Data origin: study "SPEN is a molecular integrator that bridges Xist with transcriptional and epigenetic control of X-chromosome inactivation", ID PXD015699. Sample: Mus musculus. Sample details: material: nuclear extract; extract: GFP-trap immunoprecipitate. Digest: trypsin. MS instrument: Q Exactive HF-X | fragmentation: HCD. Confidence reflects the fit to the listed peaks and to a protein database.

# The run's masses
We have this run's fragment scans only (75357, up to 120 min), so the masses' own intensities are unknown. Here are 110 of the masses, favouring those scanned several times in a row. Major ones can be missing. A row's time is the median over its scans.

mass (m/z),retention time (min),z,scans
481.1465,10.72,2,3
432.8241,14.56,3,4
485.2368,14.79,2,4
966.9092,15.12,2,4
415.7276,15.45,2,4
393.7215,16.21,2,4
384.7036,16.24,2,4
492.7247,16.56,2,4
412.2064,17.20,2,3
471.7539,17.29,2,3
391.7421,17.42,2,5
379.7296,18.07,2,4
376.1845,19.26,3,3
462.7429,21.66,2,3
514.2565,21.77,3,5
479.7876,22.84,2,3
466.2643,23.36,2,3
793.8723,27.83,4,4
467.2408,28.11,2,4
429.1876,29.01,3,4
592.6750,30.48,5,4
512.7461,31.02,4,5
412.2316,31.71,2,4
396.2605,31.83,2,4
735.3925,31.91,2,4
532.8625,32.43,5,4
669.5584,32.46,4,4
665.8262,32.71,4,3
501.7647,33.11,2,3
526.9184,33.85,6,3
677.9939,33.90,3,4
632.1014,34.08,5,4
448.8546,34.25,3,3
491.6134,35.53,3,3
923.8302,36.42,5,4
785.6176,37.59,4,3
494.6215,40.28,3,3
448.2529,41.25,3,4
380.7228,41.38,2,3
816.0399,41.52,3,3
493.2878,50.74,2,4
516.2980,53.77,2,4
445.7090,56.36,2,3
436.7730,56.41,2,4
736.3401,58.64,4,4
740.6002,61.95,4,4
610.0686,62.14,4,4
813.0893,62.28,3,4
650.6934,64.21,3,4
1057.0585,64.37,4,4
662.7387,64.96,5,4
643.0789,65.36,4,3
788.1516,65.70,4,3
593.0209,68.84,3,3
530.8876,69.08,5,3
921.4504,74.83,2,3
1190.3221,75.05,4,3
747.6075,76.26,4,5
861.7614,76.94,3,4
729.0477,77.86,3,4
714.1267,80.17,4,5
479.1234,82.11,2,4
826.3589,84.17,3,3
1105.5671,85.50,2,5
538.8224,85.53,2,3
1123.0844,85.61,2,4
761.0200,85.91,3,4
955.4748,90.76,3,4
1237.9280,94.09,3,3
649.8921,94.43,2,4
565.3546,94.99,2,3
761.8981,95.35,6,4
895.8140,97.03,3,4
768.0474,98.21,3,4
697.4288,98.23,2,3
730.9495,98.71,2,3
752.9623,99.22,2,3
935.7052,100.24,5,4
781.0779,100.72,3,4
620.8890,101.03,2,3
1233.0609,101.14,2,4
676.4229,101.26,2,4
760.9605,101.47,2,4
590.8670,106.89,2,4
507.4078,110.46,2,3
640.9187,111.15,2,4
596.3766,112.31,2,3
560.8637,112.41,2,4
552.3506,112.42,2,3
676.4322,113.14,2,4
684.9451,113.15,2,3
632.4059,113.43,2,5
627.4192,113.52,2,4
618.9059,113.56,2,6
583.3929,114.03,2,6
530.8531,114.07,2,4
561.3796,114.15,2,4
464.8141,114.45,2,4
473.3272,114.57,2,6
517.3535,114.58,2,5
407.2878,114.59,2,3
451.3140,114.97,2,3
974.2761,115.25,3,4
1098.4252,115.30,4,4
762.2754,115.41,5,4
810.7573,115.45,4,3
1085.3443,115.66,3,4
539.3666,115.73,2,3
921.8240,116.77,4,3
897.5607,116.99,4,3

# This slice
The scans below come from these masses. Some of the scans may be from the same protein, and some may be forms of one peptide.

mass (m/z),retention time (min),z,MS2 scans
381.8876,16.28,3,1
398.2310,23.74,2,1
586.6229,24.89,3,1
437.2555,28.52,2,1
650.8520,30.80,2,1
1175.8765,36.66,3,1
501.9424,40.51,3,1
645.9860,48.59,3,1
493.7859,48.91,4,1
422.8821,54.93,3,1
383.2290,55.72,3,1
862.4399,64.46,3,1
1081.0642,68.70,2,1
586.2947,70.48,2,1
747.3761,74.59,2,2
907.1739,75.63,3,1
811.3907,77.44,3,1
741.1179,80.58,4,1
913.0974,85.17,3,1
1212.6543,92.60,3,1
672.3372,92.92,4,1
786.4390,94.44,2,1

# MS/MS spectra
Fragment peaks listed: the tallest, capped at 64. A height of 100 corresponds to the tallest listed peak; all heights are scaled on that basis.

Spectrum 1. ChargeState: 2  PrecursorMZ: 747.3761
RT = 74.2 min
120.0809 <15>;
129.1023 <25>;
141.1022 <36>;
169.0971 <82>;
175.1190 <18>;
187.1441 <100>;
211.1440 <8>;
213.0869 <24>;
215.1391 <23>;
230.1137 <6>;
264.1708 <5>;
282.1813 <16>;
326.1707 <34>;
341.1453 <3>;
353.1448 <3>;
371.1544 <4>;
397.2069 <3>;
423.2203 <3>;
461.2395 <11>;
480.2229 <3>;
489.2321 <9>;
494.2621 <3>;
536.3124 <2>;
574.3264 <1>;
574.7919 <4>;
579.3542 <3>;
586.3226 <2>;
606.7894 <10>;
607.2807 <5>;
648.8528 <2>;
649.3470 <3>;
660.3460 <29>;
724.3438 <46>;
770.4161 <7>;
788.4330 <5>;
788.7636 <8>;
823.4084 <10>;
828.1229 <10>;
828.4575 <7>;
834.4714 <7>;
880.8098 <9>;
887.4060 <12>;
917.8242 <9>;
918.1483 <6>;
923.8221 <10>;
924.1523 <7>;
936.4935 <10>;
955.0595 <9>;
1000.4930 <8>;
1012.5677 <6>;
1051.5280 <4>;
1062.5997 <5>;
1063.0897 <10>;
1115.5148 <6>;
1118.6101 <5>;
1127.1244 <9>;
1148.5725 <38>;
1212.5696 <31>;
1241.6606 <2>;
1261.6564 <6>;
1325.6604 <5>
Top candidate: not identified

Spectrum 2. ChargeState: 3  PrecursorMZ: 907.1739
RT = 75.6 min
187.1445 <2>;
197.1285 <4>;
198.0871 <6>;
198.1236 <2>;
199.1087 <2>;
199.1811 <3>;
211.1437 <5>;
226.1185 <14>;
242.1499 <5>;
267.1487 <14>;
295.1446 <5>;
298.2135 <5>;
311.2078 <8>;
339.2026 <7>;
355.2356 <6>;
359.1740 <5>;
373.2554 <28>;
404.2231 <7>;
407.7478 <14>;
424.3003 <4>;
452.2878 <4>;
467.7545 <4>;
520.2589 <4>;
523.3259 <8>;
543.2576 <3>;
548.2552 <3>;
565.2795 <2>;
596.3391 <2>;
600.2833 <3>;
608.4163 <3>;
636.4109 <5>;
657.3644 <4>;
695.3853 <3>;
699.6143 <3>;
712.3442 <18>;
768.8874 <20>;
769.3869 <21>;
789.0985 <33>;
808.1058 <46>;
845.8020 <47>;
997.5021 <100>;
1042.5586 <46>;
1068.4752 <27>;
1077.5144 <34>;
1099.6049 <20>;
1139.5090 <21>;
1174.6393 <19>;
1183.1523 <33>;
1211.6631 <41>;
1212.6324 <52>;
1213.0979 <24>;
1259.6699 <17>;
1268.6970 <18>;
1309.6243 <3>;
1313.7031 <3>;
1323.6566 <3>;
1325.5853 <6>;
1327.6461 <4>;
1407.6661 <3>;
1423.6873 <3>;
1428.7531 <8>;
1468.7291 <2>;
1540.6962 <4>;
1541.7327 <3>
Top candidate: ALLGPALKDAVLELNASNDRGIDVVR 90%
From: Replication factor C subunit 2 (Rfc2, Q9WUK4)
Fragment assignments: 373.2554 y3 +VVR | 407.7478 y7(2+) | 1428.7531 y13 | 1042.5586 y19(2+) | 1183.1523 y22(2+) +PAL | 1211.6631 y23(2+) +G | 808.1058 y23(3+) | 845.8020 y24(3+) +L | 298.2135 b3 +ALL | 355.2356 b4 +G | 452.2878 b5 +P | 523.3259 b6 +A | 636.4109 b7 +L | 1174.6393 y22-NH3(2+) | 1259.6699 y24-NH3(2+) | 608.4163 a7 | 226.1185 internal GPA | 339.2026 internal LGPA | 596.3391 internal PALKDA

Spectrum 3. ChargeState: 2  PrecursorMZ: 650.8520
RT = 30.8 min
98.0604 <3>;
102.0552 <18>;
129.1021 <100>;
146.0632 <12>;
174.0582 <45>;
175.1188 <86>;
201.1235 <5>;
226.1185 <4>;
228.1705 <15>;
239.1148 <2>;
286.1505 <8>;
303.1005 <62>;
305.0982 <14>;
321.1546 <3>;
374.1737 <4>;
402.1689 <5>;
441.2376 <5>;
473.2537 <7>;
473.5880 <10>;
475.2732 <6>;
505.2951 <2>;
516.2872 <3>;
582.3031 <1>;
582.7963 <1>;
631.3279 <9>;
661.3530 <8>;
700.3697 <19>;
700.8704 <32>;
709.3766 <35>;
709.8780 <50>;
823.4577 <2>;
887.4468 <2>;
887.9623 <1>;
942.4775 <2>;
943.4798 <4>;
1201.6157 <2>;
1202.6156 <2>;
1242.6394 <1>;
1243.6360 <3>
Top candidate: no confident match

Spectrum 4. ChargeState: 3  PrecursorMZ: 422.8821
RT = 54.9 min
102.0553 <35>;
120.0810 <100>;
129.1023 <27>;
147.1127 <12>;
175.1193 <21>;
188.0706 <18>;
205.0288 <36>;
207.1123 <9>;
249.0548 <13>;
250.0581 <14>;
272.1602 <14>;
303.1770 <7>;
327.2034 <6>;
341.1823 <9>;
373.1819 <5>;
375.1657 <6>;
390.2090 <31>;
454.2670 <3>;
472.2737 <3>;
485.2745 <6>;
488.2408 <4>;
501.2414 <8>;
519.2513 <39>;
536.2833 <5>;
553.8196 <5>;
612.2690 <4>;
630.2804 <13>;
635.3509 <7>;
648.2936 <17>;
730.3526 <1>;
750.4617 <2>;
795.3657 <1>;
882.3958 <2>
Top candidate: TGLLSFEESQR 99%
From: Large subunit GTPase 1 homolog (Lsg1, Q3UM18)
Fragment assignments: 175.1193 y1 +R | 303.1770 y2 +Q | 390.2090 y3 +S | 519.2513 y4 +E | 648.2936 y5 +E | 795.3657 y6 +F | 882.3958 y7 +S | 272.1602 b3 +TGL | 472.2737 b5 +LS | 373.1819 y3-NH3 | 501.2414 y4-H2O | 630.2804 y5-H2O | 454.2670 b5-H2O | 102.0553 immonium E | 120.0810 immonium F

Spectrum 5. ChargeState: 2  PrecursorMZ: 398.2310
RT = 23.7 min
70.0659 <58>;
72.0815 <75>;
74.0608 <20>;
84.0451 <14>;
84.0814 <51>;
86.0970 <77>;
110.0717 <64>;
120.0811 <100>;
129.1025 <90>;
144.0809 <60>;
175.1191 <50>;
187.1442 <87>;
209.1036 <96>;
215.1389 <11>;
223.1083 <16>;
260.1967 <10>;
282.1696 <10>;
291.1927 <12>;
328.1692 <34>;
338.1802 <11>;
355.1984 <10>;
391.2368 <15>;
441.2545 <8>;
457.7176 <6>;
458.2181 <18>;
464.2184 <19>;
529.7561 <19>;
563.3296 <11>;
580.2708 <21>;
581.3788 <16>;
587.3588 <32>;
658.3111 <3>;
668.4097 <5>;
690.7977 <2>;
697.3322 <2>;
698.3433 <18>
Top candidate: AHPVMLK 80%; another sequence or form 20%
From: General transcription factor IIH subunit 4 (Gtf2h4, O70422), if the peptide is right
Fragment assignments: 260.1967 y2 +LK | 391.2368 y3 +M | 587.3588 y5 +PV | 209.1036 b2 +AH | 129.1025 y1-H2O | 328.1692 internal PVM | 441.2545 internal PVML | 70.0659 immonium P | 72.0815 immonium V | 84.0814 immonium K-NH3 | 86.0970 immonium L/I | 110.0717 immonium H

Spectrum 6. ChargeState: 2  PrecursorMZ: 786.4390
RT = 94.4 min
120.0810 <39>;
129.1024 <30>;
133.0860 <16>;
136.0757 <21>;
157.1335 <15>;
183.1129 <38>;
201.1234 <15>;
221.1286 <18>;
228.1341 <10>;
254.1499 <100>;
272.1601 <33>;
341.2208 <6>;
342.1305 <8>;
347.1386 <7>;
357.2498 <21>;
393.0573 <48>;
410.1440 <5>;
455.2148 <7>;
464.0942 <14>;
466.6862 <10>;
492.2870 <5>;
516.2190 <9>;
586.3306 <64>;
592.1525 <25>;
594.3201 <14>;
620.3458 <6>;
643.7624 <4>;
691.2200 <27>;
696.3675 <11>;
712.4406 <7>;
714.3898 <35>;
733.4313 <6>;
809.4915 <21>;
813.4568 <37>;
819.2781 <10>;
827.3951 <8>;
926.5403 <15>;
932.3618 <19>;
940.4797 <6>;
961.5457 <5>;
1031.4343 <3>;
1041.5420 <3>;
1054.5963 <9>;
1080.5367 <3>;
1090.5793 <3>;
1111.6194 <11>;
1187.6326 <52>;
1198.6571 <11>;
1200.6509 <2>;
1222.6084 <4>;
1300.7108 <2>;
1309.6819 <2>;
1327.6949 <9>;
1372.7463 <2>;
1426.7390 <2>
Top candidate: VTAIPEDILQMITK 99%
From: SKA complex subunit 3 (Ska3, Q8C263)
Fragment assignments: 492.2870 y4 | 620.3458 y5 +Q | 733.4313 y6 +L | 961.5457 y8 +DI | 1090.5793 y9 +E | 1187.6326 y10 +P | 594.3201 y10(2+) | 1300.7108 y11 +I | 201.1234 b2 +VT | 272.1601 b3 +A | 129.1024 y1-H2O | 183.1129 b2-H2O | 254.1499 b3-H2O | 342.1305 internal PED | 455.2148 internal IPED

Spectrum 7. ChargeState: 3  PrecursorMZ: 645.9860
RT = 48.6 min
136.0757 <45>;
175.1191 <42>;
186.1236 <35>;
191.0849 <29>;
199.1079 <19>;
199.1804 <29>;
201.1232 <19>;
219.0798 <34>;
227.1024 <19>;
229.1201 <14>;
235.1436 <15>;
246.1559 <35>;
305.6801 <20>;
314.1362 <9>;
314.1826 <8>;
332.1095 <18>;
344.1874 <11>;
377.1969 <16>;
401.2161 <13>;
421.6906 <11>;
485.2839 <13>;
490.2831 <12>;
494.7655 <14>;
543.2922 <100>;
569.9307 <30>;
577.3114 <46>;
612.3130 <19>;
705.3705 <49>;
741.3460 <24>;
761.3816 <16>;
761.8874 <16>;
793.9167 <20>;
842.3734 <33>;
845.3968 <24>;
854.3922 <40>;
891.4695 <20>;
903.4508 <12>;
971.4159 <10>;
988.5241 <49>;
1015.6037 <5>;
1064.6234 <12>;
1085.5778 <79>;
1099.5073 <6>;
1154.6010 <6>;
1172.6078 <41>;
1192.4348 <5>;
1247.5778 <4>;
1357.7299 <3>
Top candidate: MSMTGAGKSPPSVQSLAMR 99%
From: Histone-lysine N-methyltransferase EHMT2 (Ehmt2, Q9Z148)
Fragment assignments: 175.1191 y1 +R | 377.1969 y3 +AM | 490.2831 y4 +L | 577.3114 y5 +S | 705.3705 y6 +Q | 891.4695 y8 +SV | 988.5241 y9 +P | 494.7655 y9(2+) | 1085.5778 y10 +P | 543.2922 y10(2+) | 1172.6078 y11 +S | 1357.7299 y13 +GK | 793.9167 y16(2+) +TGA | 219.0798 b2 +MS | 344.1874 y6-H2O(2+) | 1154.6010 y11-H2O | 332.1095 b3-H2O | 191.0849 a2 | 186.1236 internal GK | 201.1232 internal SL | 314.1826 internal GAGK

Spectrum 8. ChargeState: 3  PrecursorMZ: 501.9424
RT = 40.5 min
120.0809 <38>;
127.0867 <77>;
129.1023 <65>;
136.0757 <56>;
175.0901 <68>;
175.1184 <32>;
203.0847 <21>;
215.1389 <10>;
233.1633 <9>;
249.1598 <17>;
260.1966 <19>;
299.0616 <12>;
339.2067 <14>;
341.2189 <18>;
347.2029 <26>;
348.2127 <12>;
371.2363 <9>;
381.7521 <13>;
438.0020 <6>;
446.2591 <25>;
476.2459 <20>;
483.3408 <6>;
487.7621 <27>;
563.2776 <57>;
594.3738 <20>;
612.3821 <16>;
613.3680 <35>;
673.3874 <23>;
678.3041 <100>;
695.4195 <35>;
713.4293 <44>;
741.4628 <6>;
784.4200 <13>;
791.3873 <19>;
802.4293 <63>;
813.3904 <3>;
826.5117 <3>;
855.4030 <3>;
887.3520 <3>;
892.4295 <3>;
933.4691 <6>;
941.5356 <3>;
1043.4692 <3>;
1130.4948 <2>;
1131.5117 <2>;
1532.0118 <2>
Top candidate: LRGLATTLDSETAR 99%
From: SKA complex subunit 3 (Ska3, Q8C263)
Fragment assignments: 175.1184 y1 +R | 347.2029 y3 +TA | 476.2459 y4 +E | 563.2776 y5 +S | 678.3041 y6 +D | 791.3873 y7 +L | 892.4295 y8 +T | 612.3821 b6 | 713.4293 b7 +T | 826.5117 b8 +L | 941.5356 b9 +D | 127.0867 b2-NH3(2+) | 594.3738 b6-H2O | 695.4195 b7-H2O | 348.2127 b7-H2O(2+) | 215.1389 internal TL
Likely also present: AMENIGELK (2+, m/z 502.76): 203.0847 b2 | 260.1966 y2 | 446.2591 y4 | 673.3874 y6 | 802.4293 y7 | 933.4691 y8

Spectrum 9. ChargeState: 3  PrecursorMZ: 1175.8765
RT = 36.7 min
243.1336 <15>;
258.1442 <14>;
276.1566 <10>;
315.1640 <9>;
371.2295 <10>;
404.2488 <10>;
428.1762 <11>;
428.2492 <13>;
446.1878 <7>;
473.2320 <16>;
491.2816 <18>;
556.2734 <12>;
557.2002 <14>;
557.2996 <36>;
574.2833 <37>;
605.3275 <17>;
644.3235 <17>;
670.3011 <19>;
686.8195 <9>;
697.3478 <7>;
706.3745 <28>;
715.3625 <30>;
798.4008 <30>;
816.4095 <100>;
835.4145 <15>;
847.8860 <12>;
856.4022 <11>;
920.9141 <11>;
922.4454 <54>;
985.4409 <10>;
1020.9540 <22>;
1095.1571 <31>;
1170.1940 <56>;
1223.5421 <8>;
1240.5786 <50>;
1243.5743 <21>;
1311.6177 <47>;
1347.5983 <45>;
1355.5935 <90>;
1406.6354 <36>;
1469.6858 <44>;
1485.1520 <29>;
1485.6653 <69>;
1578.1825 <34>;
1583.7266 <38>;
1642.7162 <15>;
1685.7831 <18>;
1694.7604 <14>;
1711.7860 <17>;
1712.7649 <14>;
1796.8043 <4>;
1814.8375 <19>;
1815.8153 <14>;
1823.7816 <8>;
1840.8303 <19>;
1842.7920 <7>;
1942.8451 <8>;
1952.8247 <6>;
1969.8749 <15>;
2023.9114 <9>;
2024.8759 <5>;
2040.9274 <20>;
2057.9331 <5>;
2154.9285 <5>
Top candidate: LEKGESATPSNEEIAEEQNGTANGFSETNSKEK 99%
From: Polycomb protein Suz12 (Suz12, Q80U70)
Fragment assignments: 276.1566 y2 +EK | 404.2488 y3 +K | 491.2816 y4 +S | 605.3275 y5 +N | 706.3745 y6 +T | 835.4145 y7 +E | 922.4454 y8 +S | 1240.5786 y11 +NGF | 1311.6177 y12 +A | 1469.6858 y14 +GT | 1583.7266 y15 +N | 1711.7860 y16 +Q | 856.4022 y16(2+) | 1840.8303 y17 +E | 920.9141 y17(2+) | 1969.8749 y18 +E | 985.4409 y18(2+) | 2040.9274 y19 +A | 1020.9540 y19(2+) | 1355.5935 y25(2+) | 1485.1520 y28(2+) +SAT | 1578.1825 y30(2+) +GE | 1095.1571 y31(3+) +K | 243.1336 b2 +LE | 371.2295 b3 +K | 428.2492 b4 +G | 557.2996 b5 +E | 644.3235 b6 +S | 715.3625 b7 +A | 816.4095 b8 +T | 1243.5743 b12 | 686.8195 b13(2+) +E | 1685.7831 b16 +IAE | 1814.8375 b17 +E | 258.1442 y2-H2O | 1223.5421 y11-NH3 | 1694.7604 y16-NH3 | 847.8860 y16-NH3(2+) | 1823.7816 y17-NH3 | 1952.8247 y18-NH3 | 697.3478 b7-H2O | 798.4008 b8-H2O | 1796.8043 b17-H2O | 1170.1940 prec-NH3(3+) | 315.1640 internal EKG | 428.1762 internal PSNE | 670.3011 internal PSNEEI | 1485.6653 y28(2+) iso1

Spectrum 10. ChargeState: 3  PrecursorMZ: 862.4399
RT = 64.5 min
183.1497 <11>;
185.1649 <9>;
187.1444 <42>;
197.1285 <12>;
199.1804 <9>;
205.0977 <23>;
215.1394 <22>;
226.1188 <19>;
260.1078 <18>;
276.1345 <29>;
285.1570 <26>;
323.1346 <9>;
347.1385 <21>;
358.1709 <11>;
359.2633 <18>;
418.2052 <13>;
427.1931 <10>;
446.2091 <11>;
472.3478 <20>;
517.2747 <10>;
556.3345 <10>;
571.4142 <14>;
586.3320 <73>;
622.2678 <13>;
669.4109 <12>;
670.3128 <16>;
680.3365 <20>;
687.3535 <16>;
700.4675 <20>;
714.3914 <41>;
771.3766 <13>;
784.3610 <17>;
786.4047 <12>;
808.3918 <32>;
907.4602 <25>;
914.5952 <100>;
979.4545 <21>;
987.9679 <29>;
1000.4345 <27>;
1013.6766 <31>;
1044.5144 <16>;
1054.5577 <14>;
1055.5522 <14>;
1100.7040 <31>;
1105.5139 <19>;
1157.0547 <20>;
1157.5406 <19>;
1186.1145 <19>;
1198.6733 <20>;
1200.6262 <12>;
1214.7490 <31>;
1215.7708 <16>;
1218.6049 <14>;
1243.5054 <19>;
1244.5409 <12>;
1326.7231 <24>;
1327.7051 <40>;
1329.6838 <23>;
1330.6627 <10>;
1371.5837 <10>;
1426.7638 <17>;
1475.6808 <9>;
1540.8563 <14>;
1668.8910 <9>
Top candidate: NDKPSQNSENEQNSVTLEVLLVK 99%
From: Polycomb protein Suz12 (Suz12, Q80U70)
Fragment assignments: 359.2633 y3 +LVK | 472.3478 y4 +L | 571.4142 y5 +V | 700.4675 y6 +E | 914.5952 y8 +TL | 1013.6766 y9 +V | 1100.7040 y10 +S | 1214.7490 y11 +N | 358.1709 b3 +NDK | 670.3128 b6 +PSQ | 784.3610 b7 +N | 1000.4345 b9 +SE | 1243.5054 b11 +NE | 622.2678 b11(2+) | 1371.5837 b12 +Q | 427.1931 b8-H2O(2+) | 1105.5139 b20-NH3(2+)

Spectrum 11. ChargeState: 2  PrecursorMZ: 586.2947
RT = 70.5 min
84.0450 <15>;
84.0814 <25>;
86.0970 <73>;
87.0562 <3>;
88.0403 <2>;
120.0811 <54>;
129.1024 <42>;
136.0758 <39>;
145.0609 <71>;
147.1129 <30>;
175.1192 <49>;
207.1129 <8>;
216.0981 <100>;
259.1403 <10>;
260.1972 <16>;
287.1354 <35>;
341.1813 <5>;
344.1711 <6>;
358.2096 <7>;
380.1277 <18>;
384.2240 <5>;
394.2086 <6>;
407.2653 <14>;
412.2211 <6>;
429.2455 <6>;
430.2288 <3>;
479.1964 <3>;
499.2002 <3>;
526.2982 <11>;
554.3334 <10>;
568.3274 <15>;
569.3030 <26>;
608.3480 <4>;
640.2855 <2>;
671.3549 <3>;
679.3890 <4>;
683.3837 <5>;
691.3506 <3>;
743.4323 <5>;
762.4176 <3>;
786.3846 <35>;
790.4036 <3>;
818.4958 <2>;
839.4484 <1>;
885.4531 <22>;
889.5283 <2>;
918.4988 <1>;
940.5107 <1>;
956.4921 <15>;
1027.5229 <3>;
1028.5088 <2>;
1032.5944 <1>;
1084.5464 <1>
Top candidate: SGAAVCEFFLK 99%
From: Cleavage and polyadenylation specificity factor subunit 4 (Cpsf4, Q8BQZ5)
Fragment assignments: 147.1129 y1 +K | 260.1972 y2 +L | 407.2653 y3 +F | 554.3334 y4 +F | 683.3837 y5 +E | 786.3846 y6 +C | 885.4531 y7 +V | 956.4921 y8 +A | 1027.5229 y9 +A | 1084.5464 y10 +G | 145.0609 b2 +SG | 216.0981 b3 +A | 287.1354 b4 +A | 129.1024 y1-H2O | 259.1403 a4 | 380.1277 internal CEF | 479.1964 internal VCEF | 84.0450 immonium E-H2O | 84.0814 immonium K-NH3 | 86.0970 immonium L/I | 120.0811 immonium F

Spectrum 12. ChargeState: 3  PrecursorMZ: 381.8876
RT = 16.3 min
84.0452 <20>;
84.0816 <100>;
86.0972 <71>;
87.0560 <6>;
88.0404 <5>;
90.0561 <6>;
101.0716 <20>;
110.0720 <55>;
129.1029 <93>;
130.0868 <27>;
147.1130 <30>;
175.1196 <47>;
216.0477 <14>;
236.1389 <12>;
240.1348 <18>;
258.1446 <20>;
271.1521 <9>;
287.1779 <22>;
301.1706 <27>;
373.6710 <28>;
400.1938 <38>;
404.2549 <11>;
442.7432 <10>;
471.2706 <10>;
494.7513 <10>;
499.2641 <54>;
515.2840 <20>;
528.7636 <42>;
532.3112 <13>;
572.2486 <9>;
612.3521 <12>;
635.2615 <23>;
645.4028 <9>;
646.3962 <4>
Top candidate: NREVLQKEK 99%
From: Tudor domain-containing protein 3 (Tdrd3, Q91W18)
Fragment assignments: 147.1130 y1 +K | 404.2549 y3 +KE | 532.3112 y4 +Q | 645.4028 y5 +L | 271.1521 b2 +NR | 400.1938 b3 +E | 499.2641 b4 +V | 612.3521 b5 +L | 129.1029 y1-H2O | 130.0868 y1-NH3 | 258.1446 y2-H2O | 515.2840 y4-NH3 | 87.0560 a1 | 471.2706 a4 | 84.0452 immonium E-H2O | 84.0816 immonium K-NH3 | 86.0972 immonium L/I | 101.0716 immonium Q

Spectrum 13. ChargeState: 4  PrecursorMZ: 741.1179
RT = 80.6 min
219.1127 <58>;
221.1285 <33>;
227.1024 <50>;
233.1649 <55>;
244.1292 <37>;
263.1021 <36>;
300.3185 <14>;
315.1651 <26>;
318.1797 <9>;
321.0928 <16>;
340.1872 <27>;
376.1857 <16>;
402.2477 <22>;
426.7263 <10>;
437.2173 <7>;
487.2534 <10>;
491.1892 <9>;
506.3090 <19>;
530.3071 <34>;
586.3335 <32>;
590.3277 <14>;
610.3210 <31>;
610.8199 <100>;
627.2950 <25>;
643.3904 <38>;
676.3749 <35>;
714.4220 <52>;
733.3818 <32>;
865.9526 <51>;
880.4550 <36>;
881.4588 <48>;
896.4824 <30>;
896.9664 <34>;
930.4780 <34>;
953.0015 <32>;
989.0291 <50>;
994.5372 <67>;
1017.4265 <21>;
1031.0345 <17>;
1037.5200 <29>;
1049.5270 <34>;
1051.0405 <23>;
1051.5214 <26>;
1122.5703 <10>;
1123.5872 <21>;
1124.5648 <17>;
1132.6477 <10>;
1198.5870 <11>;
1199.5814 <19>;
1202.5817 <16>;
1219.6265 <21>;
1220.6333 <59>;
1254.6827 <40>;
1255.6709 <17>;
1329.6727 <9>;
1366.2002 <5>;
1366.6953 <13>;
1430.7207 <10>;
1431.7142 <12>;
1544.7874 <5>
Top candidate: NKEGDTAWDLTPERSDVWFALQLNR 90%
From: Histone-lysine N-methyltransferase EHMT2 (Ehmt2, Q9Z148)
Fragment assignments: 402.2477 y3 +LNR | 530.3071 y4 +Q | 643.3904 y5 +L | 714.4220 y6 +A | 865.9526 y14(2+) | 1123.5872 y18(2+) | 1017.4265 b9

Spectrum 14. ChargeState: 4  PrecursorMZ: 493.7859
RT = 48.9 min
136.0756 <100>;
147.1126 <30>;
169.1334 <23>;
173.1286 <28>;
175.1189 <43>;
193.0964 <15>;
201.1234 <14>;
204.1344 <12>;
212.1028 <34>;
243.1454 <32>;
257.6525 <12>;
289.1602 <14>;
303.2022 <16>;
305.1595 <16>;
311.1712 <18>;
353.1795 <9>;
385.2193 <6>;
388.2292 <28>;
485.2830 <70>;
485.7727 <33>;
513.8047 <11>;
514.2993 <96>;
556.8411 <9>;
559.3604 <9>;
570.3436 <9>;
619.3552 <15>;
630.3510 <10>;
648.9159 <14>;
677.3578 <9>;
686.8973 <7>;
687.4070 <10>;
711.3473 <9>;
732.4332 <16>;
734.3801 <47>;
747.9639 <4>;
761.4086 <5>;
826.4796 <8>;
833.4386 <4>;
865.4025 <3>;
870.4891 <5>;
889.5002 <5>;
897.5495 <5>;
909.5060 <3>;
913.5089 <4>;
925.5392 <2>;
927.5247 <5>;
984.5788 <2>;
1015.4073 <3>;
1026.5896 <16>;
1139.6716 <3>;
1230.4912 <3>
Top candidate: KVKDGQLTVGLVGYPNVGK 99%
From: Large subunit GTPase 1 homolog (Lsg1, Q3UM18)
Fragment assignments: 147.1126 y1 +K | 204.1344 y2 +G | 303.2022 y3 +V | 514.2993 y5 +PN | 257.6525 y5(2+) | 677.3578 y6 +Y | 734.3801 y7 +G | 833.4386 y8 +V | 870.4891 b8 | 485.2830 b9(2+) +V | 1026.5896 b10 +G | 513.8047 b10(2+) | 1139.6716 b11 +L | 570.3436 b11(2+) | 913.5089 b18(2+) | 173.1286 internal TV-CO | 201.1234 internal TV | 212.1028 internal PN | 311.1712 internal PNV | 136.0756 immonium Y

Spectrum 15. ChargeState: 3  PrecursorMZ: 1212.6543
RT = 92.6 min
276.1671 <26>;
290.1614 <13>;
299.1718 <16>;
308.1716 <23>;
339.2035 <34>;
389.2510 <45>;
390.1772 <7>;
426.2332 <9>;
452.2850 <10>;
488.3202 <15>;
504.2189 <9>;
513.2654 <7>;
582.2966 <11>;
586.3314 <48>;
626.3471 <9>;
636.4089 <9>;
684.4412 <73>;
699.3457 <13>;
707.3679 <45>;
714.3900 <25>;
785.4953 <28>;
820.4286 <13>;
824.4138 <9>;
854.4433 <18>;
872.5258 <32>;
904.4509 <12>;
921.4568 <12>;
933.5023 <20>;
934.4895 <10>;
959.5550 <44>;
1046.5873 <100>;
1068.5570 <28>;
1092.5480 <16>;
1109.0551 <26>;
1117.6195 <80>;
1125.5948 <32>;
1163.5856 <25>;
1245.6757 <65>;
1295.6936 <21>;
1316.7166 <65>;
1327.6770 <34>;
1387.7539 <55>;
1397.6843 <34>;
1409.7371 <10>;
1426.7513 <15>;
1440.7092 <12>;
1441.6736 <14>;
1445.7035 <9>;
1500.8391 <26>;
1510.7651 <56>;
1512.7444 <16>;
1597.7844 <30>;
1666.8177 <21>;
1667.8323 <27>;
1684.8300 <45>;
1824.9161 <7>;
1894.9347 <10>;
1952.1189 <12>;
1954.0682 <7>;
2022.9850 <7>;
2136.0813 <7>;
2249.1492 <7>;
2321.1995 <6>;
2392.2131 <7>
Top candidate: HAVPTNSLTGNAYALSSPLQLLAAQASSSTPVVITR 99%
From: Forkhead box protein K1 (Foxk1, P42128)
Fragment assignments: 276.1671 y2 +TR | 389.2510 y3 +I | 488.3202 y4 +V | 684.4412 y6 +PV | 785.4953 y7 +T | 872.5258 y8 +S | 959.5550 y9 +S | 1046.5873 y10 +S | 1117.6195 y11 +A | 1245.6757 y12 +Q | 1316.7166 y13 +A | 1387.7539 y14 +A | 1500.8391 y15 +L | 1952.1189 y19 | 308.1716 b3 +HAV | 820.4286 b8 | 1092.5480 b11 +TGN | 1163.5856 b12 +A | 582.2966 b12(2+) | 1397.6843 b14 +YA | 699.3457 b14(2+) | 1510.7651 b15 +L | 1597.7844 b16 +S | 1684.8300 b17 +S | 2136.0813 b21 | 1068.5570 b21(2+) | 1295.6936 b26(2+) | 290.1614 b3-H2O | 904.4509 b9-NH3 | 1666.8177 b17-H2O | 339.2035 internal PLQ | 426.2332 internal SPLQ | 452.2850 internal PLQL | 513.2654 internal PTNSL | 636.4089 internal PLQLLA | 1667.8323 b17-H2O iso1

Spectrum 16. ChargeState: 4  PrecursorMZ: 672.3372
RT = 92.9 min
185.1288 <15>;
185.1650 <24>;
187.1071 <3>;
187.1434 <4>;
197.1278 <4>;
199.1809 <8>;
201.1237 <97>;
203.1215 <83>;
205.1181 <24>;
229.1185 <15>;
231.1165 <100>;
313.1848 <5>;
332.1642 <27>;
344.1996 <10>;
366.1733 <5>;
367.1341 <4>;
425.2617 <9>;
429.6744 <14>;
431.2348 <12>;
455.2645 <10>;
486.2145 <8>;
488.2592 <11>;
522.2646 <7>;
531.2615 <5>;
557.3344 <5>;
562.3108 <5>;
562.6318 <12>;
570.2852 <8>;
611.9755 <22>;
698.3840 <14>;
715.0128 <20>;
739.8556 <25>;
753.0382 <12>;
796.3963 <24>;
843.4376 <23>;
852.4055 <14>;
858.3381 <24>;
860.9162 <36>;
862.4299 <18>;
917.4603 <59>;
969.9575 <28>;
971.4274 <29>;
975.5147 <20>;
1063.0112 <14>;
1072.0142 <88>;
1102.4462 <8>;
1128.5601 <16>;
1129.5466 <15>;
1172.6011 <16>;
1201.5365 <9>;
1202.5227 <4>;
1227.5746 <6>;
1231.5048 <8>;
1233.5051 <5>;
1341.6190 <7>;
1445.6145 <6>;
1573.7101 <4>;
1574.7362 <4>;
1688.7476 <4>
Top candidate: TVMVIPDDRMNEIMETLKDHLSV 90%
From: BRCA2 and CDKN1A-interacting protein (Bccip, Q9CWI3)
Fragment assignments: 205.1181 y2 +SV | 455.2645 y4 +HL | 570.2852 y5 +D | 698.3840 y6 +K | 1172.6011 y10 | 1072.0142 y18(2+) | 715.0128 y18(3+) | 1128.5601 y19(2+) +I | 862.4299 y22(3+) +VMV | 201.1237 b2 +TV | 332.1642 b3 +M | 431.2348 b4 +V | 187.1071 y2-H2O | 1063.0112 y18-H2O(2+) | 344.1996 internal MVI

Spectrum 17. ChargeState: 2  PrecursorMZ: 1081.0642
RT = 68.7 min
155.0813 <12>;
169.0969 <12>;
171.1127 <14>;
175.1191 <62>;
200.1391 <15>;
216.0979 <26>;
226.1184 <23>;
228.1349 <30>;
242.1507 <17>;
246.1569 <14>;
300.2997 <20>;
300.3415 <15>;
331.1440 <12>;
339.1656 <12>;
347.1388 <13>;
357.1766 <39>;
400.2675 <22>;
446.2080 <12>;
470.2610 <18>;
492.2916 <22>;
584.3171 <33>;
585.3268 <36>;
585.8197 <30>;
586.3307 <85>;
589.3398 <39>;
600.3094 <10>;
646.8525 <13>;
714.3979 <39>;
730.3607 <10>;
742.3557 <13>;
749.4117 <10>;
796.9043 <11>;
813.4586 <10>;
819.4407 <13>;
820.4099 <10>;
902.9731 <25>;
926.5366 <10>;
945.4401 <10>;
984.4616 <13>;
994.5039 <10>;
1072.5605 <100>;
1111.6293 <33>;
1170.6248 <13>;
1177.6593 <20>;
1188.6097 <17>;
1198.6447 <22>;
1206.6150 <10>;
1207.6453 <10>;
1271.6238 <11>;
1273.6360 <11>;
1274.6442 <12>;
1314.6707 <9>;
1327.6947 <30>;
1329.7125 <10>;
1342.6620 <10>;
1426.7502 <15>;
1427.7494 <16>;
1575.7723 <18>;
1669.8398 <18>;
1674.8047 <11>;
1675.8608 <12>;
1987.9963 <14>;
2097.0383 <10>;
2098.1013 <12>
Top candidate: LNEIVGNEDTVSRLEVFAR 99%
From: Replication factor C subunit 2 (Rfc2, Q9WUK4)
Fragment assignments: 175.1191 y1 +R | 246.1569 y2 +A | 492.2916 y4 +VF | 1177.6593 y10 | 589.3398 y10(2+) | 646.8525 y11(2+) +D | 796.9043 y14(2+) +GNE | 902.9731 y16(2+) +IV | 228.1349 b2 +LN | 357.1766 b3 +E | 470.2610 b4 +I | 984.4616 b9 | 1271.6238 b12 +TVS | 1669.8398 b15 +RLE | 1575.7723 y14-NH3 | 339.1656 b3-H2O | 200.1391 a2 | 1072.5605 prec-NH3(2+)

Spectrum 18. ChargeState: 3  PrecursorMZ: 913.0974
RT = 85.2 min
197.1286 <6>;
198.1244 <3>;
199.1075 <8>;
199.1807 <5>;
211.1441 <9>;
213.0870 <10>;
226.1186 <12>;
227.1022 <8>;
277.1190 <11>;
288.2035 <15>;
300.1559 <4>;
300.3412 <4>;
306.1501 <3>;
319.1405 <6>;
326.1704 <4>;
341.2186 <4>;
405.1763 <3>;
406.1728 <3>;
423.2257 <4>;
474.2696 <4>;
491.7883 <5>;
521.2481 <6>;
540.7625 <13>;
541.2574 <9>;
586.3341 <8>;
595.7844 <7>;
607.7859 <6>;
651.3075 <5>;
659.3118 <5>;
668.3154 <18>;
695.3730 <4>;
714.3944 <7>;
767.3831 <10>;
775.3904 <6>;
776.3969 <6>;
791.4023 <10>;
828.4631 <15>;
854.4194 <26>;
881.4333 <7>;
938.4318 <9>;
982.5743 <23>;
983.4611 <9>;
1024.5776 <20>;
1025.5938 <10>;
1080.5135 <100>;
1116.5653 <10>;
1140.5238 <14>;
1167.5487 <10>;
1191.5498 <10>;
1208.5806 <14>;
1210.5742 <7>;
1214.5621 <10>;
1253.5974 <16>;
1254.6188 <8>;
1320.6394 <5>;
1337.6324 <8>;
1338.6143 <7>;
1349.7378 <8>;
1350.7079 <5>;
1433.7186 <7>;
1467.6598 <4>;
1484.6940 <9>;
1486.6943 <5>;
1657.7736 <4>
Top candidate: GNFSAFMQKEIFEQPESVFNTMR 99%
From: Glutamine--fructose-6-phosphate aminotransferase [isomerizing] 2 (Gfpt2, Q9Z2Z9)
Fragment assignments: 521.2481 y4 | 668.3154 y5 +F | 767.3831 y6 +V | 854.4194 y7 +S | 983.4611 y8 +E | 1080.5135 y9 +P | 540.7625 y9(2+) | 1208.5806 y10 +Q | 1337.6324 y11 +E | 1484.6940 y12 +F | 319.1405 b3 +GNF | 406.1728 b4 +S | 1140.5238 b10 | 1253.5974 b11 +I | 1657.7736 b14 +FEQ | 1191.5498 y10-NH3 | 595.7844 y10-H2O(2+) | 1467.6598 y12-NH3 | 198.1244 internal QP-CO | 199.1075 internal PE-CO | 226.1186 internal QP | 227.1022 internal PE | 277.1190 internal FE | 405.1763 internal FEQ

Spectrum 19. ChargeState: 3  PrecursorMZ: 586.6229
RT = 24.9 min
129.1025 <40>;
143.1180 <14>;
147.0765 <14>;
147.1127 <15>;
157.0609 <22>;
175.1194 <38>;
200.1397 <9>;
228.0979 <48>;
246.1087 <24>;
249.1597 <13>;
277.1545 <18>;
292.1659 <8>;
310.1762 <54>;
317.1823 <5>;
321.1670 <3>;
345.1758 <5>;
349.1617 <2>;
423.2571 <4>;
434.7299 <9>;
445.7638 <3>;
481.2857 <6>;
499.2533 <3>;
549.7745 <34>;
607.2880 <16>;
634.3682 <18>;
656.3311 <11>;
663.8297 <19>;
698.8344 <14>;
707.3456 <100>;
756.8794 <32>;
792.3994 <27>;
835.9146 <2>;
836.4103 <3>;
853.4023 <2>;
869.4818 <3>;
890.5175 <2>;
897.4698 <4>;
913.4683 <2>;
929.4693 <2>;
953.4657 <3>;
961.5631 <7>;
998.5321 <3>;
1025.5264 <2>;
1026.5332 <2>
Top candidate: SSAVSLDTEHAGTNGRR 99%
From: Zinc finger protein 217 (Zfp217, Q3U0X6)
Fragment assignments: 175.1194 y1 +R | 434.7299 y8(2+) | 499.2533 y9(2+) +E | 549.7745 y10(2+) +T | 607.2880 y11(2+) +D | 663.8297 y12(2+) +L | 707.3456 y13(2+) +S | 756.8794 y14(2+) +V | 792.3994 y15(2+) +A | 835.9146 y16(2+) +S | 246.1087 b3 +SSA | 345.1758 b4 +V | 698.8344 y13-NH3(2+) | 157.0609 b2-H2O | 228.0979 b3-H2O | 147.0765 a2 | 317.1823 a4 | 836.4103 y16(2+) iso1

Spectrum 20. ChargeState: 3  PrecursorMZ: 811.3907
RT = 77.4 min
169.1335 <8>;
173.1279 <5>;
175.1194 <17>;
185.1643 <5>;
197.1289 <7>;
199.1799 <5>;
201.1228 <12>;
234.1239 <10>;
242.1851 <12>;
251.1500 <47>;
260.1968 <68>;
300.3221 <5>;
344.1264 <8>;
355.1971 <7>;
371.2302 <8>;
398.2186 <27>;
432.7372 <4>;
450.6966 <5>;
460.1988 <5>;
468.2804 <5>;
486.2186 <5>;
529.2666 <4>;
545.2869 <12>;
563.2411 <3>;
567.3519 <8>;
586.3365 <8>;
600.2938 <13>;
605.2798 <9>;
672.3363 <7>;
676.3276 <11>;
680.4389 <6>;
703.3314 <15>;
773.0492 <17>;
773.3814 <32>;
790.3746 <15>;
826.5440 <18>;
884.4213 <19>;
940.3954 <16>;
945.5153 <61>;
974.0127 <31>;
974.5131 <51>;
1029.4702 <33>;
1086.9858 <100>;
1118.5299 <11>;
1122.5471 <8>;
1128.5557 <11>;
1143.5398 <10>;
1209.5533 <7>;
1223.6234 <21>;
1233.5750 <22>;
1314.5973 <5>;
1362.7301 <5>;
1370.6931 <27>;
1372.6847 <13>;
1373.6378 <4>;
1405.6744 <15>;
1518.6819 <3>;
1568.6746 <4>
Top candidate: DIRTGEELGFDYGDRFWDIK 90%
From: Histone-lysine N-methyltransferase EHMT2 (Ehmt2, Q9Z148)
Fragment assignments: 260.1968 y2 +IK | 432.7372 y6(2+) | 600.2938 y9(2+) +YGD | 1314.5973 y10 +D | 1518.6819 y12 +GF | 773.0492 y19(3+) | 672.3363 b6 | 1118.5299 b10 | 1233.5750 b11 +D | 1568.6746 b14 +YGD | 1029.4702 b17(2+) +RFW | 1086.9858 b18(2+) +D | 1143.5398 b19(2+) +I | 242.1851 y2-H2O | 201.1228 a2 | 605.2798 internal DRFW | 773.3814 y19(3+) iso1

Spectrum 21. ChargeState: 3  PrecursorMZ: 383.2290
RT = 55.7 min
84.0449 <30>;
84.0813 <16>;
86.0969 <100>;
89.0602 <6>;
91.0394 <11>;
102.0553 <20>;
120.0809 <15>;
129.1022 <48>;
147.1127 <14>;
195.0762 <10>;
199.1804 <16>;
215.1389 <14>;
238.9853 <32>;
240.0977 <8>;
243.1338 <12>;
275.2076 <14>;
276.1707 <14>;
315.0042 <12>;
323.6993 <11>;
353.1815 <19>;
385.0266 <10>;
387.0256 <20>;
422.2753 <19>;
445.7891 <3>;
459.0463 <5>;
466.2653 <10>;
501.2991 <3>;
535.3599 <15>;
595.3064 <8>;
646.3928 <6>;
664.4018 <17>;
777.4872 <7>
Top candidate: QELLELFKK 99%
From: Large subunit GTPase 1 homolog (Lsg1, Q3UM18)
Fragment assignments: 147.1127 y1 +K | 275.2076 y2 +K | 422.2753 y3 +F | 535.3599 y4 +L | 664.4018 y5 +E | 777.4872 y6 +L | 445.7891 y7(2+) +L | 129.1022 y1-H2O | 646.3928 y5-H2O | 323.6993 y5-H2O(2+) | 240.0977 b2-H2O | 353.1815 b3-H2O | 466.2653 b4-H2O | 595.3064 b5-H2O | 215.1389 internal EL-CO | 243.1338 internal EL | 276.1707 internal FK | 84.0449 immonium E-H2O | 84.0813 immonium K-NH3 | 86.0969 immonium L/I | 102.0553 immonium E | 120.0809 immonium F

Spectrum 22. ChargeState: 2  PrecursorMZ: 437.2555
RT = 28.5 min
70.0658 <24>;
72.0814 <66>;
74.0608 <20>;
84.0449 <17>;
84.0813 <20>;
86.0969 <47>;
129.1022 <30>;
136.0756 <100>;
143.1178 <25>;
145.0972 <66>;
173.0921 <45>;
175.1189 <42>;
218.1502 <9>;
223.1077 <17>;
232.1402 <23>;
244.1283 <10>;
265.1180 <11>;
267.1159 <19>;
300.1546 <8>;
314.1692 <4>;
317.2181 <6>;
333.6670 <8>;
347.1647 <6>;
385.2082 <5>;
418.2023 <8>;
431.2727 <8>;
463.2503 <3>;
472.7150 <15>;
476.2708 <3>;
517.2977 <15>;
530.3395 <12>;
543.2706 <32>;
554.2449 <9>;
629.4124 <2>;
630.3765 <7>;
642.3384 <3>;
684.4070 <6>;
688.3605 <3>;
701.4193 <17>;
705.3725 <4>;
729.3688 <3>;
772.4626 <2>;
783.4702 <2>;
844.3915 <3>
Top candidate: TAAIAEVAK 99%
From: Tudor domain-containing protein 3 (Tdrd3, Q91W18)
Fragment assignments: 218.1502 y2 +AK | 317.2181 y3 +V | 517.2977 y5 +AE | 630.3765 y6 +I | 701.4193 y7 +A | 772.4626 y8 +A | 173.0921 b2 +TA | 244.1283 b3 +A | 129.1022 y1-H2O | 74.0608 a1 | 145.0972 a2 | 300.1546 internal AEV | 314.1692 internal IAE | 385.2082 internal AIAE | 72.0814 immonium V | 84.0449 immonium E-H2O | 84.0813 immonium K-NH3 | 86.0969 immonium L/I

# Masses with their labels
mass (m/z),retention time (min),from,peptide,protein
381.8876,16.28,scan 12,NREVLQKEK,Tdrd3
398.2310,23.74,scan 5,AHPVMLK (uncertain),"Gtf2h4, if the peptide is right"
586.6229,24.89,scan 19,SSAVSLDTEHAGTNGRR,Zfp217
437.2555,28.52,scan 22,TAAIAEVAK,Tdrd3
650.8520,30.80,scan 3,unknown,-
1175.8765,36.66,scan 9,LEKGESATPSNEEIAEEQNGTANGFSETNSKEK,Suz12
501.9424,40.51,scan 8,LRGLATTLDSETAR,Ska3
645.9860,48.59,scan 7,MSMTGAGKSPPSVQSLAMR,Ehmt2
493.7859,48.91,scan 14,KVKDGQLTVGLVGYPNVGK,Lsg1
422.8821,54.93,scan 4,TGLLSFEESQR,Lsg1
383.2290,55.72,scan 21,QELLELFKK,Lsg1
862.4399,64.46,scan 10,NDKPSQNSENEQNSVTLEVLLVK,Suz12
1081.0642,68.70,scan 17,LNEIVGNEDTVSRLEVFAR,Rfc2
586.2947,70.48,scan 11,SGAAVCEFFLK,Cpsf4
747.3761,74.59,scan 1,unknown,-
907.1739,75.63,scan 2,ALLGPALKDAVLELNASNDRGIDVVR,Rfc2
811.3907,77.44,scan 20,DIRTGEELGFDYGDRFWDIK,Ehmt2
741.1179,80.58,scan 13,NKEGDTAWDLTPERSDVWFALQLNR,Ehmt2
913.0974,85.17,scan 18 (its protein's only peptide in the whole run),GNFSAFMQKEIFEQPESVFNTMR,Gfpt2 (rests on one peptide)
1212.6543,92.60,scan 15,HAVPTNSLTGNAYALSSPLQLLAAQASSSTPVVITR,Foxk1
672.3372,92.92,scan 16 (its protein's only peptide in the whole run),TVMVIPDDRMNEIMETLKDHLSV,Bccip (rests on one peptide)
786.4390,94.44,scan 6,VTAIPEDILQMITK,Ska3

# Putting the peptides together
- Scans 2 and 17: 2 peptides of Replication factor C subunit 2 (Rfc2, Q9WUK4). These scans cover residues 42-60 and 87-112 of its 349 residues.
- Scans 4, 14 and 21: 3 peptides of Large subunit GTPase 1 homolog (Lsg1, Q3UM18). These scans cover residues 89-99, 353-361 and 367-385 of its 644 residues.
- Scans 6 and 8: 2 peptides of SKA complex subunit 3 (Ska3, Q8C263). These scans cover residues 11-24 and 369-382 of its 411 residues.
- Scans 7, 13 and 20: 3 peptides of Histone-lysine N-methyltransferase EHMT2 (Ehmt2, Q9Z148). These scans cover residues 185-203, 934-958 and 1196-1215 of its 1263 residues.
- Scans 9 and 10: 2 peptides of Polycomb protein Suz12 (Suz12, Q80U70). These scans cover residues 170-192 and 690-722 of its 741 residues.
- Scans 12 and 22: 2 peptides of Tudor domain-containing protein 3 (Tdrd3, Q91W18). These scans cover residues 228-236 and 263-271 of its 743 residues.